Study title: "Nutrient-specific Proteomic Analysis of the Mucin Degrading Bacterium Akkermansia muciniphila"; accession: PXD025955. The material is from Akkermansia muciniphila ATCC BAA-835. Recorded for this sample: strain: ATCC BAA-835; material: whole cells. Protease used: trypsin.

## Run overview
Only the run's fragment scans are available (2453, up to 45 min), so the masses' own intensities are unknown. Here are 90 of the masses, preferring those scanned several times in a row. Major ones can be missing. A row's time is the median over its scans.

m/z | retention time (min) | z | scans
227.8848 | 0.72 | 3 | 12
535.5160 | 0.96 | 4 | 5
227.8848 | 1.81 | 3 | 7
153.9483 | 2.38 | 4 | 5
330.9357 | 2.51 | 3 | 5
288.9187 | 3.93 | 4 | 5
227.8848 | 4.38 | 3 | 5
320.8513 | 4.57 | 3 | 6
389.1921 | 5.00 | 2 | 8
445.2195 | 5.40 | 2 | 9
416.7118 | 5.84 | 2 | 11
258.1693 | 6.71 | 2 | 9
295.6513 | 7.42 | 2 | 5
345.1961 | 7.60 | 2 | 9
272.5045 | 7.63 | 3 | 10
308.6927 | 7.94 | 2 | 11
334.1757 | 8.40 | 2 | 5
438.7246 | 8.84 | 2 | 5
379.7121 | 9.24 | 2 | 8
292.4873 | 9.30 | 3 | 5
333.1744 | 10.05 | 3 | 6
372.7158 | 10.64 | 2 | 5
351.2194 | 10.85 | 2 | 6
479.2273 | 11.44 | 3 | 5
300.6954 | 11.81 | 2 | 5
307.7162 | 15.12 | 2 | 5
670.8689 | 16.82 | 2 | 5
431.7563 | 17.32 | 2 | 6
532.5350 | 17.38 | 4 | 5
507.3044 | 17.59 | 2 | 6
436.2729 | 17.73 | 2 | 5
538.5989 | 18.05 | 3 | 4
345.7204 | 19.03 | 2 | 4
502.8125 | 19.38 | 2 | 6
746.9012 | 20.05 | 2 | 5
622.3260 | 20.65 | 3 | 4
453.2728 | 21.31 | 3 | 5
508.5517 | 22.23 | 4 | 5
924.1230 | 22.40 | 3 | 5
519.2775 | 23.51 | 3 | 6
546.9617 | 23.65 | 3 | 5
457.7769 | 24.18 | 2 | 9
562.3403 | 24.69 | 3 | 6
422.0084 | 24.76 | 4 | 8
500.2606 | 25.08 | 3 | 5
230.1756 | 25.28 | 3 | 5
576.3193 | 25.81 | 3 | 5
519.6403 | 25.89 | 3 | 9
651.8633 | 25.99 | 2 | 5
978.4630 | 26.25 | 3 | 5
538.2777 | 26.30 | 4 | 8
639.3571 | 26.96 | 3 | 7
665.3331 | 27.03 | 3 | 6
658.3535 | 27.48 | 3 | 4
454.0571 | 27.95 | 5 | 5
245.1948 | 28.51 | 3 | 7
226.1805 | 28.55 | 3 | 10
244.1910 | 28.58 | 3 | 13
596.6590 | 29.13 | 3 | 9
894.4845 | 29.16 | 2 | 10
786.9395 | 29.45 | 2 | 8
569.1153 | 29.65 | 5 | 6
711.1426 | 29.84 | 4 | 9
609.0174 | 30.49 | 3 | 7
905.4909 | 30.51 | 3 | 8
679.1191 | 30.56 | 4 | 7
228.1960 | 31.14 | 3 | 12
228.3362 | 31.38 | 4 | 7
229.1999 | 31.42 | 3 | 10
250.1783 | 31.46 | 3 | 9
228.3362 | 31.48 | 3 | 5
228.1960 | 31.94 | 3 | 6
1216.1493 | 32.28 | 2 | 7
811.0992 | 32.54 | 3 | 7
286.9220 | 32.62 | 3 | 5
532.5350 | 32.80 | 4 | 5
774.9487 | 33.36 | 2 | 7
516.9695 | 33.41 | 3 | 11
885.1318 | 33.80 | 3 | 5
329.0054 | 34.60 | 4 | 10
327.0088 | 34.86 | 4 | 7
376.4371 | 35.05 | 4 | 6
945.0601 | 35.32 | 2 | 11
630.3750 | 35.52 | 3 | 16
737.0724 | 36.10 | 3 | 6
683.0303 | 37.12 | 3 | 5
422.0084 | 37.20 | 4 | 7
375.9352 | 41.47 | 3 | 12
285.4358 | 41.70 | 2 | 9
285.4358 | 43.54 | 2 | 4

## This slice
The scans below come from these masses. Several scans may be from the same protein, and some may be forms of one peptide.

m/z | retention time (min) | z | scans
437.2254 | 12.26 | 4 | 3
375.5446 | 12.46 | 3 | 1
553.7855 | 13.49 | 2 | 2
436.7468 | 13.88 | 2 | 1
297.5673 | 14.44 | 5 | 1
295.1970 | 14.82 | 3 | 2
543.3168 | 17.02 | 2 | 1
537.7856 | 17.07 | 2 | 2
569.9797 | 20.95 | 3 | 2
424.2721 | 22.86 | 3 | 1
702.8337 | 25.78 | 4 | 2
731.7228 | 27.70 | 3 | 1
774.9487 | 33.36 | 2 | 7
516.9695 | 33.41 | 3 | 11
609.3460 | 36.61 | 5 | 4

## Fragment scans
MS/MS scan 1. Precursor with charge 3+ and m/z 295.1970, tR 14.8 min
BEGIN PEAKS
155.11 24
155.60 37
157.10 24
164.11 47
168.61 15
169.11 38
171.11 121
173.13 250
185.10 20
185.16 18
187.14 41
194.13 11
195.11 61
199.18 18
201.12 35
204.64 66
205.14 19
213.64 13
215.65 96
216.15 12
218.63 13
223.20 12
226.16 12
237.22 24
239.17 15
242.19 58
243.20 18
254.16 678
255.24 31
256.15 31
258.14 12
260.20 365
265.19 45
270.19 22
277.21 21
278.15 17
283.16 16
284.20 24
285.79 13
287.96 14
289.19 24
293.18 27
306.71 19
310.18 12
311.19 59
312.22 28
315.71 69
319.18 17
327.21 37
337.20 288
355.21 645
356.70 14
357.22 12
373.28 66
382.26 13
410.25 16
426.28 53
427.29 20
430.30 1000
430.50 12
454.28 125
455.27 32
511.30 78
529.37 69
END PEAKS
Ion assignments:
260.20 y2
373.28 y3
187.14 y3^2+
430.30 y4
215.65 y4^2+
529.37 y5
265.19 y5^2+
315.71 y6^2+
254.16 b2
355.21 b3
454.28 b4
511.30 b5
256.15 b5^2+
242.19 y2-18
306.71 y6-18^2+
337.20 b3-18
226.16 a2
327.21 a3
426.28 a4
289.19 precursor-18^3+
171.11 internal GI
173.13 internal TV-28
201.12 internal TV
258.14 internal TVG
284.20 internal GIL
Best match: RPTVGILK
ID confidence: 0.95
Protein: Bifunctional purine biosynthesis protein PurH (purH, B2URE6)

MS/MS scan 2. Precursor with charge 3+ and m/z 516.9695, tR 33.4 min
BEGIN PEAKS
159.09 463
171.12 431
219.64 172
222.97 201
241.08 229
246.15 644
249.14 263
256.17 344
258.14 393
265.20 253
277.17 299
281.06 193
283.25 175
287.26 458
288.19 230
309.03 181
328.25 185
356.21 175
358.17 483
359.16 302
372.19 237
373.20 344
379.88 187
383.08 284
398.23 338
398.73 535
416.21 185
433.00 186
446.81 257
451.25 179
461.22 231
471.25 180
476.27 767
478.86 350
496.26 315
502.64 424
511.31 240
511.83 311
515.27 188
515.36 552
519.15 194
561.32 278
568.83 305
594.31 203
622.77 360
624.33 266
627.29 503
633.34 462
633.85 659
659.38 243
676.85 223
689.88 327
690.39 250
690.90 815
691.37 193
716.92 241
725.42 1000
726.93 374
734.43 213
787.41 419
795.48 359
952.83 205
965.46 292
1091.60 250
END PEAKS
Ion assignments:
795.48 y6
511.31 y8^2+
568.83 y9^2+
633.34 y10^2+
725.42 y12^2+
171.12 b2
159.09 imm(W)
Best match: VAIEDLLHWLIAR
ID confidence: 0.95
Protein: glycine--tRNA ligase (Amuc_1774, B2UMN6)

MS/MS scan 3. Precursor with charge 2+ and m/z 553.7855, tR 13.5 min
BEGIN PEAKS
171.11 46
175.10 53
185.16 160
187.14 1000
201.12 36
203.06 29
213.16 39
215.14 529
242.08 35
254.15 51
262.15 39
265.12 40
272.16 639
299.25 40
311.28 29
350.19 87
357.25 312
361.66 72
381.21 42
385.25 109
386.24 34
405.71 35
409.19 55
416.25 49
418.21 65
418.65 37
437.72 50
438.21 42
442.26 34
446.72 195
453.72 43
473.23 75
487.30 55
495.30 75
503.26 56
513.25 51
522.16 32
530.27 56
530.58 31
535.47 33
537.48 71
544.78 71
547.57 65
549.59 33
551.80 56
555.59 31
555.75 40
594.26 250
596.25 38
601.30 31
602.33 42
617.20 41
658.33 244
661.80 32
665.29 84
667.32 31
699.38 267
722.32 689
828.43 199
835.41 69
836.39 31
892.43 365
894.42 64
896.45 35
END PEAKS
Ion assignments:
262.15 y2
409.19 y3
594.26 y5
665.29 y6
722.32 y7
361.66 y7^2+
835.41 y8
418.21 y8^2+
892.43 y9
446.72 y9^2+
503.26 y10^2+
215.14 b2
272.16 b3
385.25 b4
442.26 b5
601.30 y6-64
658.33 y7-64
828.43 y9-64
437.72 y9-18^2+
438.21 y9-17^2+
254.15 b3-18
495.30 b6-18
187.14 a2
357.25 a4
544.78 precursor-18^2+
171.11 internal LG
Best match: TLGIGAGQM(ox)SR
ID confidence: 0.99
Protein: Bifunctional purine biosynthesis protein PurH (purH, B2URE6)

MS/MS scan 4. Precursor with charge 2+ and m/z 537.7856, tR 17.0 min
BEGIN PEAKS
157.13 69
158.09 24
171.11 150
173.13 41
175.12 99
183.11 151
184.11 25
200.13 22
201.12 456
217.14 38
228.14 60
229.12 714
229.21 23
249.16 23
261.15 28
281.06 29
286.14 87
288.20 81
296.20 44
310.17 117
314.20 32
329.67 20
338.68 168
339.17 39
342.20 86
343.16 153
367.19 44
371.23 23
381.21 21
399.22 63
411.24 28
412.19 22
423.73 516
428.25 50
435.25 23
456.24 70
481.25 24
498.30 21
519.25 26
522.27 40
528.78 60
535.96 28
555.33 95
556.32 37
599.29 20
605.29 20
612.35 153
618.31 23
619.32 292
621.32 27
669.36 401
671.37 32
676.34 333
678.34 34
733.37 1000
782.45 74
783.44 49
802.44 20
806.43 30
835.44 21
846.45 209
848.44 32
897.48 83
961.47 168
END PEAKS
Ion assignments:
175.12 y1
288.20 y2
435.25 y3
522.27 y4
619.32 y5
310.17 y5^2+
676.34 y6
338.68 y6^2+
733.37 y7
367.19 y7^2+
846.45 y8
423.73 y8^2+
961.47 y9
481.25 y9^2+
229.12 b2
342.20 b3
399.22 b4
456.24 b5
158.09 y1-17
555.33 y5-64
612.35 y6-64
329.67 y6-18^2+
669.36 y7-64
782.45 y8-64
897.48 y9-64
381.21 b4-18
201.12 a2
314.20 a3
371.23 a4
428.25 a5
528.78 precursor-18^2+
171.11 internal IG
286.14 internal DIG
Best match: IDIGGPSM(ox)LR
ID confidence: 0.99
Protein: Bifunctional purine biosynthesis protein PurH (purH, B2URE6)

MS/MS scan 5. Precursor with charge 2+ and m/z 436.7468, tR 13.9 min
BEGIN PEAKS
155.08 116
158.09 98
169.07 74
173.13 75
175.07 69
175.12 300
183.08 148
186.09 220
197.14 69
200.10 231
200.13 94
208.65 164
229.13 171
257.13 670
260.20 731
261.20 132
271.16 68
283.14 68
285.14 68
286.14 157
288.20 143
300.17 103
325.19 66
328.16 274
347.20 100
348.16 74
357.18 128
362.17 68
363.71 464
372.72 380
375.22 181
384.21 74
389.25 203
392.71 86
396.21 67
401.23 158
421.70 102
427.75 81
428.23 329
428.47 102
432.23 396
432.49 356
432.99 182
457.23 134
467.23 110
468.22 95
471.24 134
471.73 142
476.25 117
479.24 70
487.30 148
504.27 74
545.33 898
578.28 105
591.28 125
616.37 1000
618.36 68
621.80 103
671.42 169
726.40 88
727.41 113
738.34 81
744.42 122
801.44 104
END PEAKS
Ion assignments:
260.20 y2
375.22 y3
545.33 y5
616.37 y6
744.42 y7
372.72 y7^2+
801.44 y8
401.23 y8^2+
257.13 b3
328.16 b4
727.41 y7-17
363.71 y7-18^2+
392.71 y8-17^2+
229.13 a3
300.17 a4
427.75 precursor-18^2+
428.23 precursor-17^2+
200.10 internal QA
286.14 internal GLD
Best match: AGQAGLDLK
ID confidence: 0.99
Protein: Bifunctional purine biosynthesis protein PurH (purH, B2URE6)

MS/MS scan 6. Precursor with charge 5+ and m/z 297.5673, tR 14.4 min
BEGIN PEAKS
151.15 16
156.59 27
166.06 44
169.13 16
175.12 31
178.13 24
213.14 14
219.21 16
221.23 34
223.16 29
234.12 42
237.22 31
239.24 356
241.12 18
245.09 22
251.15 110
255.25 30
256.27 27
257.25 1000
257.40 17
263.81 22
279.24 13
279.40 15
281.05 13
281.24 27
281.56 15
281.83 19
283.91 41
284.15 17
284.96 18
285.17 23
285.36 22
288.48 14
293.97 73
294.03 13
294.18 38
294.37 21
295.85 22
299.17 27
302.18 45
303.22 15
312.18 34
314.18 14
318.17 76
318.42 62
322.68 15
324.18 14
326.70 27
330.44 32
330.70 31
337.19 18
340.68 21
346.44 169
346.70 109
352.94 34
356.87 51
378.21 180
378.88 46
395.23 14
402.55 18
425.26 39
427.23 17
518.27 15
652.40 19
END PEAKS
Ion assignments:
175.12 y1
312.18 y2
156.59 y2^2+
425.26 y3
213.14 y3^2+
652.40 y6
326.70 y6^2+
395.23 y7^2+
518.27 y9^2+
378.21 y10^3+
293.97 precursor-18^5+
Best match: TLHPM(ox)VHGGLLHR
ID confidence: 0.90
Protein: Bifunctional purine biosynthesis protein PurH (purH, B2URE6)

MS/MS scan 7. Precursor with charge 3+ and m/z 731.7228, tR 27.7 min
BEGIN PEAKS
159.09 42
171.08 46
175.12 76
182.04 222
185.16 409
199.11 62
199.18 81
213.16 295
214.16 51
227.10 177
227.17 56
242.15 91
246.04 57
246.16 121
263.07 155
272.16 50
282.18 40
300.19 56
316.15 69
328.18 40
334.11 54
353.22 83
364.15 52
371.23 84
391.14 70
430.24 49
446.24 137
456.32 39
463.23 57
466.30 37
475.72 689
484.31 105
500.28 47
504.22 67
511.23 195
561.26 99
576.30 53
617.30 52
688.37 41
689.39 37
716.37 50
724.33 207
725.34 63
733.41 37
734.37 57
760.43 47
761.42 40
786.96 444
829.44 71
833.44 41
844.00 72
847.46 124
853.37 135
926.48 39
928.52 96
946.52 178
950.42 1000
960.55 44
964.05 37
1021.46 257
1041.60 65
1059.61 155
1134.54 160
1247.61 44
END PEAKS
Ion assignments:
175.12 y1
246.16 y2
446.24 y4
561.26 y5
724.33 y6
853.37 y7
950.42 y8
475.72 y8^2+
1021.46 y9
511.23 y9^2+
1134.54 y10
1247.61 y11
213.16 b2
300.19 b3
371.23 b4
484.31 b5
847.46 b8
946.52 b9
1059.61 b10
282.18 b3-18
353.22 b4-18
466.30 b5-18
829.44 b8-18
928.52 b9-18
1041.60 b10-18
185.16 a2
456.32 a5
199.11 internal PE-28
199.18 internal II-28
227.10 internal PE
227.17 internal II
272.16 internal LSA
316.15 internal TDV
328.18 internal DVI
364.15 internal FTD
Best match: VLSAIFTDVIIAPEYDAEAR
ID confidence: 0.99
Protein: Bifunctional purine biosynthesis protein PurH (purH, B2URE6)

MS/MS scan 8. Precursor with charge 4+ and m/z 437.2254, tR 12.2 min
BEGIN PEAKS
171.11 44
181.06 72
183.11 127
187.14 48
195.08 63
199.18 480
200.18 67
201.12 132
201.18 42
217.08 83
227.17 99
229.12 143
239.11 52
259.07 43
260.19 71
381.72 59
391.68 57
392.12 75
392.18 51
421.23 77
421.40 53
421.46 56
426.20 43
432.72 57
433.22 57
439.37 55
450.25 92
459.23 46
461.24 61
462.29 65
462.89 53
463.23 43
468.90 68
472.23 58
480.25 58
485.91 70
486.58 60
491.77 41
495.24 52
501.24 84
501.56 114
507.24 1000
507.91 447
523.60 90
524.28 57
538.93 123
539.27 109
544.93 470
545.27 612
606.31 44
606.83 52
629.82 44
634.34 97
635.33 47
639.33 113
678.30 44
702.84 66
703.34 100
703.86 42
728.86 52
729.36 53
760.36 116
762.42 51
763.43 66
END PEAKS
Ion assignments:
260.19 y2
462.29 y4
634.34 y6
381.72 y7^2+
450.25 y8^2+
702.84 y12^2+
468.90 y12^3+
760.36 y13^2+
507.24 y13^3+
544.93 y14^3+
227.17 b2
491.77 y9-18^2+
629.82 y11-17^2+
199.18 a2
432.72 precursor-18^4+
545.27 y14^3+ isotope
Best match: ILDEM(ox)QTHKGDTTLK
ID confidence: 0.95
Protein: Bifunctional purine biosynthesis protein PurH (purH, B2URE6)

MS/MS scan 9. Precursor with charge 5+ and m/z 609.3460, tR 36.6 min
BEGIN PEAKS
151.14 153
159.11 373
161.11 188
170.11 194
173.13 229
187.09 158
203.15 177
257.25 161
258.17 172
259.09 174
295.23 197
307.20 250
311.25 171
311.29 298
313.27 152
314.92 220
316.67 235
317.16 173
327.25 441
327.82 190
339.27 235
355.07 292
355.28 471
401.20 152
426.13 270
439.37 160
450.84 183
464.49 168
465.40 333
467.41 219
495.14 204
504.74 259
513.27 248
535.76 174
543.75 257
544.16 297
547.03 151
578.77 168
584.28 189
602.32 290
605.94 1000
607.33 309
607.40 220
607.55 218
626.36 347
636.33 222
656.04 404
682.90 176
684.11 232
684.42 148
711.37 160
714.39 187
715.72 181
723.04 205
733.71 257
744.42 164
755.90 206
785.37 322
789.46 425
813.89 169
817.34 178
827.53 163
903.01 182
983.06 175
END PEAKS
Ion assignments: no assignments
Best match: no confident match

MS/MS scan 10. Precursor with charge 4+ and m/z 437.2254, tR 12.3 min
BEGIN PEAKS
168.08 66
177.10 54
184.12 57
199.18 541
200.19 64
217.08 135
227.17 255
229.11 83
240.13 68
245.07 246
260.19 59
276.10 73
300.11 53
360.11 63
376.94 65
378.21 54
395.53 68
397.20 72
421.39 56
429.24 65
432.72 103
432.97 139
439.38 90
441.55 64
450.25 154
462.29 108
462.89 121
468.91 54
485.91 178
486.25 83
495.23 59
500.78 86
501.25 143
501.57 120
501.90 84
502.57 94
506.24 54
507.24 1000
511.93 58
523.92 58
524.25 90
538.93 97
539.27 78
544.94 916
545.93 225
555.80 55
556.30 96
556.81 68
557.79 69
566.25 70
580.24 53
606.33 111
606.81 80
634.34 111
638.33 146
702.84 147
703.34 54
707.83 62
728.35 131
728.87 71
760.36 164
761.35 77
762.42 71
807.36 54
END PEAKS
Same precursor as scan 8 and at about the same time. The peaks in common include that scan's y2, y4, y6, y8^2+, y12^2+, y13^2+, y13^3+ and y14^3+.
Ion assignments:
260.19 y2
462.29 y4
634.34 y6
762.42 y7
450.25 y8^2+
500.78 y9^2+
638.33 y11^2+
702.84 y12^2+
760.36 y13^2+
507.24 y13^3+
544.94 y14^3+
227.17 b2
555.80 y10-18^2+
556.30 y10-17^2+
728.35 y13-64^2+
199.18 a2
432.72 precursor-18^4+
432.97 precursor-17^4+
217.08 internal DT
245.07 internal DE
200.19 a2 isotope
Best match: ILDEM(ox)QTHKGDTTLK
ID confidence: 0.99
Protein: Bifunctional purine biosynthesis protein PurH (purH, B2URE6)

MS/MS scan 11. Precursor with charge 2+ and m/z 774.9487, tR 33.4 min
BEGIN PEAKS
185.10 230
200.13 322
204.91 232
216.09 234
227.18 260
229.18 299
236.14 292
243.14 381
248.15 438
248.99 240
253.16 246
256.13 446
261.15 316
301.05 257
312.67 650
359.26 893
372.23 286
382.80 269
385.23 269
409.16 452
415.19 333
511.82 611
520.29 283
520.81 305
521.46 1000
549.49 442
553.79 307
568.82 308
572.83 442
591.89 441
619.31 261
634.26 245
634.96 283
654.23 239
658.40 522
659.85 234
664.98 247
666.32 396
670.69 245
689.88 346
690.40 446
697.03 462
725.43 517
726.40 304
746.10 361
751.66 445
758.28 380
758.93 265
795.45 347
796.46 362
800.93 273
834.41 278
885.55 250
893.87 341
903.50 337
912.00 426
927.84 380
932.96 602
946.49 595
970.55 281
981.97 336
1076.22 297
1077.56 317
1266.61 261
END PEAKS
Ion assignments:
658.40 y5
795.45 y6
725.43 y12^2+
1077.56 b9
Best match: VAIEDLLHWLIAR
ID confidence: 0.90
Protein: glycine--tRNA ligase (Amuc_1774, B2UMN6)

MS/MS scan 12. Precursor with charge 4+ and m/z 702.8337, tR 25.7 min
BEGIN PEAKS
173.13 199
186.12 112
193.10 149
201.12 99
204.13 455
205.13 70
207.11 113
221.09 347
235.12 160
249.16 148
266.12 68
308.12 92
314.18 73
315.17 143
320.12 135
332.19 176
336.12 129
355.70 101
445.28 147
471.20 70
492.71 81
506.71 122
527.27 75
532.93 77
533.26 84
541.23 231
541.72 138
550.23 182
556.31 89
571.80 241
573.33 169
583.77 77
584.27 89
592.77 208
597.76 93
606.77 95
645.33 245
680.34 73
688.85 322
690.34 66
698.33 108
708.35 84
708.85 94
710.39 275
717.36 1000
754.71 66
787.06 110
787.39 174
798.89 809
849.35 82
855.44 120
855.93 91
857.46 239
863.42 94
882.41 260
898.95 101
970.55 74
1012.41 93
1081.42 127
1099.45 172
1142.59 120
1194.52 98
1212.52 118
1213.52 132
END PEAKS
Ion assignments:
204.13 y2
332.19 y3
445.28 y4
573.33 y5
710.39 y6
355.70 y6^2+
857.46 y7
970.55 y8
1142.59 y10
571.80 y10^2+
645.33 y11^2+
688.85 y12^2+
717.36 y13^2+
798.89 y14^2+
532.93 y14^3+
855.44 y15^2+
898.95 y16^2+
754.71 y20^3+
787.06 y21^3+
863.42 y23^3+
882.41 y24^3+
221.09 b2
336.12 b3
471.20 b8^2+
1012.41 b9
506.71 b9^2+
1099.45 b10
550.23 b10^2+
1212.52 b11
606.77 b11^2+
186.12 y2-18
315.17 y3-17
556.31 y5-17
680.34 y12-17^2+
708.35 y13-18^2+
708.85 y13-17^2+
1081.42 b10-18
541.23 b10-18^2+
541.72 b10-17^2+
1194.52 b11-18
597.76 b11-18^2+
193.10 a2
308.12 a3
698.33 precursor-18^4+
173.13 internal SL-28
201.12 internal SL
235.12 internal PH
266.12 internal HQ
320.12 internal FGD
787.39 y21^3+ isotope
1213.52 b11 isotope
Best match: YGDNPHQEASLYGSFGDIFHQLQGK
ID confidence: 0.99
Protein: Bifunctional purine biosynthesis protein PurH (purH, B2URE6)

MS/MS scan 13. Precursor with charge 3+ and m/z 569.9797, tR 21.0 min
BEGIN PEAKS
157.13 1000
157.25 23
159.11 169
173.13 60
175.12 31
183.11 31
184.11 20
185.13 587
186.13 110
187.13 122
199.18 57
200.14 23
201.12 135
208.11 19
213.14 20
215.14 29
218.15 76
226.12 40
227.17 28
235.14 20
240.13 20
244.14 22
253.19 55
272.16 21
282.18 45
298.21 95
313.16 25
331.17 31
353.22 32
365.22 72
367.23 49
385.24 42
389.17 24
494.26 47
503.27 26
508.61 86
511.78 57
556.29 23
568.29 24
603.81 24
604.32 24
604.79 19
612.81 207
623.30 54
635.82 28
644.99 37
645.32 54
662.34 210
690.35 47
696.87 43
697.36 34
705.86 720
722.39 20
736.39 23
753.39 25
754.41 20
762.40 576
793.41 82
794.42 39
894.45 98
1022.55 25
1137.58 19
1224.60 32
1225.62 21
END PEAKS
Ion assignments:
218.15 y2
365.22 y3
183.11 y3^2+
494.26 y4
623.30 y5
736.39 y6
793.41 y7
894.45 y8
1022.55 y9
511.78 y9^2+
1137.58 y10
1224.60 y11
612.81 y11^2+
662.34 y12^2+
705.86 y13^2+
762.40 y14^2+
185.13 b2
298.21 b3
385.24 b4
200.14 y2-18
201.12 y2-17
503.27 y9-17^2+
603.81 y11-18^2+
696.87 y13-18^2+
697.36 y13-17^2+
753.39 y14-18^2+
367.23 b4-18
157.13 a2
272.16 internal TGL
Best match: ALISVSDKTGLEEFAK
ID confidence: 0.99
Protein: Bifunctional purine biosynthesis protein PurH (purH, B2URE6)

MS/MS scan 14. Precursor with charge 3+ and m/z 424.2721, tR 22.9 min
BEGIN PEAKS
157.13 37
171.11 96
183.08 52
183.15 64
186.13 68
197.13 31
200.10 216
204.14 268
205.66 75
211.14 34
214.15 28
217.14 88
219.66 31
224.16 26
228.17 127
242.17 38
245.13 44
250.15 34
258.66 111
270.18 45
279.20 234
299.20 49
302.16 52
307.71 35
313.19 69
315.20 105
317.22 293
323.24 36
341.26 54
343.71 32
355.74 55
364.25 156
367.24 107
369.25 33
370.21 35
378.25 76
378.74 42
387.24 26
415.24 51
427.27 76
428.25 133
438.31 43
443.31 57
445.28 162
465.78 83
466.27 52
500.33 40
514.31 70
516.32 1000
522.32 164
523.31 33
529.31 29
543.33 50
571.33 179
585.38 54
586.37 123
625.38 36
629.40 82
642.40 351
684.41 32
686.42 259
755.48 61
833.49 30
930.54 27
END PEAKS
Ion assignments:
204.14 y2
317.22 y3
445.28 y4
516.32 y5
258.66 y5^2+
629.40 y6
315.20 y6^2+
686.42 y7
343.71 y7^2+
833.49 y8
930.54 y9
465.78 y9^2+
522.32 y10^2+
586.37 y11^2+
228.17 b2
341.26 b3
438.31 b4
219.66 b4^2+
585.38 b5
642.40 b6
755.48 b7
378.25 b7^2+
427.27 y4-18
428.25 y4-17
250.15 y5-17^2+
211.14 b2-17
323.24 b3-18
625.38 b6-17
313.19 b6-17^2+
171.11 internal GI
200.10 internal AQ
217.14 internal PF-28
245.13 internal PF
370.21 internal GIAQ
415.24 internal LPFG
Best match: VKLPFGIAQIGK
ID confidence: 0.90
Protein: glycine--tRNA ligase (Amuc_1774, B2UMN6)

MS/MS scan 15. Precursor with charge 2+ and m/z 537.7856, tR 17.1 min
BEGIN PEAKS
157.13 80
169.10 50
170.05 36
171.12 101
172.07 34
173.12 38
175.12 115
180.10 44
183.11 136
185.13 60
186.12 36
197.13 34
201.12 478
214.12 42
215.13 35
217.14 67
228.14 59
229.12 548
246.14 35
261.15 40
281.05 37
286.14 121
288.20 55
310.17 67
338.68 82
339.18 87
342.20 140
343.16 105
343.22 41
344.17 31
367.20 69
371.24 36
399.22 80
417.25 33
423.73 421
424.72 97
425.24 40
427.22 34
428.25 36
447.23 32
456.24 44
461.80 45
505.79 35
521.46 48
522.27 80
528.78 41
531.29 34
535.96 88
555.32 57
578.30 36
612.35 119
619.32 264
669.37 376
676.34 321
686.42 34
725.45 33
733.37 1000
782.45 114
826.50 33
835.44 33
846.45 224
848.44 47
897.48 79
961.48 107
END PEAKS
The same precursor as scan 4 and at about the same time. The peaks in common include scan 4's y5, y5^2+, y6, y6^2+, y7, y8, y8^2+ and y9.
Ion assignments:
175.12 y1
288.20 y2
522.27 y4
619.32 y5
310.17 y5^2+
676.34 y6
338.68 y6^2+
733.37 y7
846.45 y8
423.73 y8^2+
961.48 y9
229.12 b2
342.20 b3
399.22 b4
456.24 b5
371.24 y3-64
555.32 y5-64
612.35 y6-64
669.37 y7-64
782.45 y8-64
897.48 y9-64
201.12 a2
428.25 a5
505.79 precursor-64^2+
528.78 precursor-18^2+
228.14 internal IGG
286.14 internal DIG
343.16 internal DIGG
Best match: IDIGGPSM(ox)LR
ID confidence: 0.99
Protein: Bifunctional purine biosynthesis protein PurH (purH, B2URE6)

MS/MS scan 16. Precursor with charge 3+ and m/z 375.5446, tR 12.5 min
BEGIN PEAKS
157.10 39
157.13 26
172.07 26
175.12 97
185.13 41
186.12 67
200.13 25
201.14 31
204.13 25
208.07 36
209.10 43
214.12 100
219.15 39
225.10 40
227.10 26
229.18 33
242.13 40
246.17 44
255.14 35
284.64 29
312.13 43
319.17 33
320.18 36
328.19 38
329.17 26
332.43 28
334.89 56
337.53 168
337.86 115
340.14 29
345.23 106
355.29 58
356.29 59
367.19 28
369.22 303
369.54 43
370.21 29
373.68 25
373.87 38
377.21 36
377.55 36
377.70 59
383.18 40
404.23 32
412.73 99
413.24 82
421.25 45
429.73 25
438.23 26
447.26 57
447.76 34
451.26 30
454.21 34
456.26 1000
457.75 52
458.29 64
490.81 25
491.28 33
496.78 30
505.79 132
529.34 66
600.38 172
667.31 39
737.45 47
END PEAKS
Ion assignments:
175.12 y1
345.23 y3
529.34 y5
600.38 y6
737.45 y7
369.22 y7^2+
412.73 y8^2+
456.26 y9^2+
505.79 y10^2+
337.53 y10^3+
214.12 b3
667.31 b8
328.19 y3-17
404.23 y8-17^2+
496.78 y10-18^2+
186.12 a3
369.54 precursor-18^3+
312.13 internal SSH
Best match: GGVSSHAALVAR
ID confidence: 0.99
Protein: Pyruvate, phosphate dikinase (Amuc_1974, B2UNS1)

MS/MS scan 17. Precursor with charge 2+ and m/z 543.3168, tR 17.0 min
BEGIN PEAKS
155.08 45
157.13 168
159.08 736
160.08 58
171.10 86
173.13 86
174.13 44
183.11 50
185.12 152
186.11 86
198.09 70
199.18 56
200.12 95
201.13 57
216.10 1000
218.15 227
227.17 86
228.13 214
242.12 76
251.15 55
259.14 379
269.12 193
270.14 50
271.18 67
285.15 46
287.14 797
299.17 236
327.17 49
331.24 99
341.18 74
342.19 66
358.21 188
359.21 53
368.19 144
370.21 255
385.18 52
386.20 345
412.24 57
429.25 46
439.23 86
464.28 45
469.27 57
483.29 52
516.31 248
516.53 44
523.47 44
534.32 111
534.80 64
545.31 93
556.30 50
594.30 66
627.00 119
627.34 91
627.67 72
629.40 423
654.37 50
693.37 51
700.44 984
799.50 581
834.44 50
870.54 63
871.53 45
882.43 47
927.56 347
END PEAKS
Ion assignments:
218.15 y2
331.24 y3
516.31 y5
629.40 y6
700.44 y7
799.50 y8
870.54 y9
927.56 y10
464.28 y10^2+
159.08 b2
216.10 b3
287.14 b4
386.20 b5
198.09 b3-18
269.12 b4-18
368.19 b5-18
439.23 b6-18
259.14 a4
358.21 a5
534.32 precursor-18^2+
534.80 precursor-17^2+
228.13 internal IN
299.17 internal AIN
370.21 internal AINA
160.08 b2 isotope
Best match: SAGAVAINAIAK
ID confidence: 0.90
Protein: Transketolase (Amuc_0530, B2UNZ8)

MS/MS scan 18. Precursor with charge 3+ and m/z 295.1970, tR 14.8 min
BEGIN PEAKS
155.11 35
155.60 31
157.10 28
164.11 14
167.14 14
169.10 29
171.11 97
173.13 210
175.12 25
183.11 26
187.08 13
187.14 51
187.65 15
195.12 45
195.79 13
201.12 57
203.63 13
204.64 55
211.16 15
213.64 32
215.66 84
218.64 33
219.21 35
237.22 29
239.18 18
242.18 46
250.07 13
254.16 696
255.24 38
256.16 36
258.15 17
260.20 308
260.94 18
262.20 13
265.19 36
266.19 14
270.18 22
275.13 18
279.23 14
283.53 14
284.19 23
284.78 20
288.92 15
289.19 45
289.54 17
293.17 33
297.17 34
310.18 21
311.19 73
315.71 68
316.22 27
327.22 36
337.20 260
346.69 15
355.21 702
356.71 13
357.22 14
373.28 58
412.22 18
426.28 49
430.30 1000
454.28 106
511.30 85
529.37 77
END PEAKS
The same precursor as scan 1 and at about the same time. Recurring here: scan 1's b5^2+, y2, y3, y4, y4^2+, y5, y5^2+ and y6^2+.
Ion assignments:
260.20 y2
373.28 y3
430.30 y4
215.66 y4^2+
529.37 y5
265.19 y5^2+
315.71 y6^2+
254.16 b2
355.21 b3
454.28 b4
511.30 b5
256.16 b5^2+
242.18 y2-18
337.20 b3-18
169.10 b3-18^2+
218.64 b4-18^2+
327.22 a3
426.28 a4
289.19 precursor-18^3+
171.11 internal GI
173.13 internal TV-28
183.11 internal TV-18
201.12 internal TV
258.15 internal TVG
270.18 internal VGI
Best match: RPTVGILK
ID confidence: 0.95
Protein: Bifunctional purine biosynthesis protein PurH (purH, B2URE6)

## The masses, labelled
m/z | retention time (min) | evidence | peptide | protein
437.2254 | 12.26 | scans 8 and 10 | ILDEM(ox)QTHKGDTTLK | purH
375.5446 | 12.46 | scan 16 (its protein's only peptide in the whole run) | GGVSSHAALVAR | Pyruvate, phosphate dikinase (B2UNS1) (rests on one peptide)
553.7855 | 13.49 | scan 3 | TLGIGAGQM(ox)SR | purH
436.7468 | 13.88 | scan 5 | AGQAGLDLK | purH
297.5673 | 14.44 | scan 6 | TLHPM(ox)VHGGLLHR | purH
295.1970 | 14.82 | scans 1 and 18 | RPTVGILK | purH
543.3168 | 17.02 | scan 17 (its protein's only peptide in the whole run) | SAGAVAINAIAK | Transketolase (B2UNZ8) (rests on one peptide)
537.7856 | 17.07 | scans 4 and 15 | IDIGGPSM(ox)LR | purH
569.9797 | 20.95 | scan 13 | ALISVSDKTGLEEFAK | purH
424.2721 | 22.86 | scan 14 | VKLPFGIAQIGK | glycine--tRNA ligase (B2UMN6)
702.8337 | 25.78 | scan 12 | YGDNPHQEASLYGSFGDIFHQLQGK | purH
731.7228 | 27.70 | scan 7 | VLSAIFTDVIIAPEYDAEAR | purH
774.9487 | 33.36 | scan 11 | VAIEDLLHWLIAR | glycine--tRNA ligase (B2UMN6)
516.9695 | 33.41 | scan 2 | VAIEDLLHWLIAR | glycine--tRNA ligase (B2UMN6)
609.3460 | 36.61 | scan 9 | unknown | -

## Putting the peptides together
- Scans 1, 3, 4, 5, 6, 7, 8, 10, 12, 13, 15 and 18: 9 peptides of Bifunctional purine biosynthesis protein PurH (purH, B2URE6). These scans cover residues 6-21, 66-78, 124-133, 154-168, 216-240, 262-269, 316-335, 426-436 and 447-455 of its 515 residues.
- Scans 2, 11 and 14: 2 peptides of glycine--tRNA ligase (Amuc_1774, B2UMN6). These scans cover residues 243-254 and 511-523 of its 525 residues.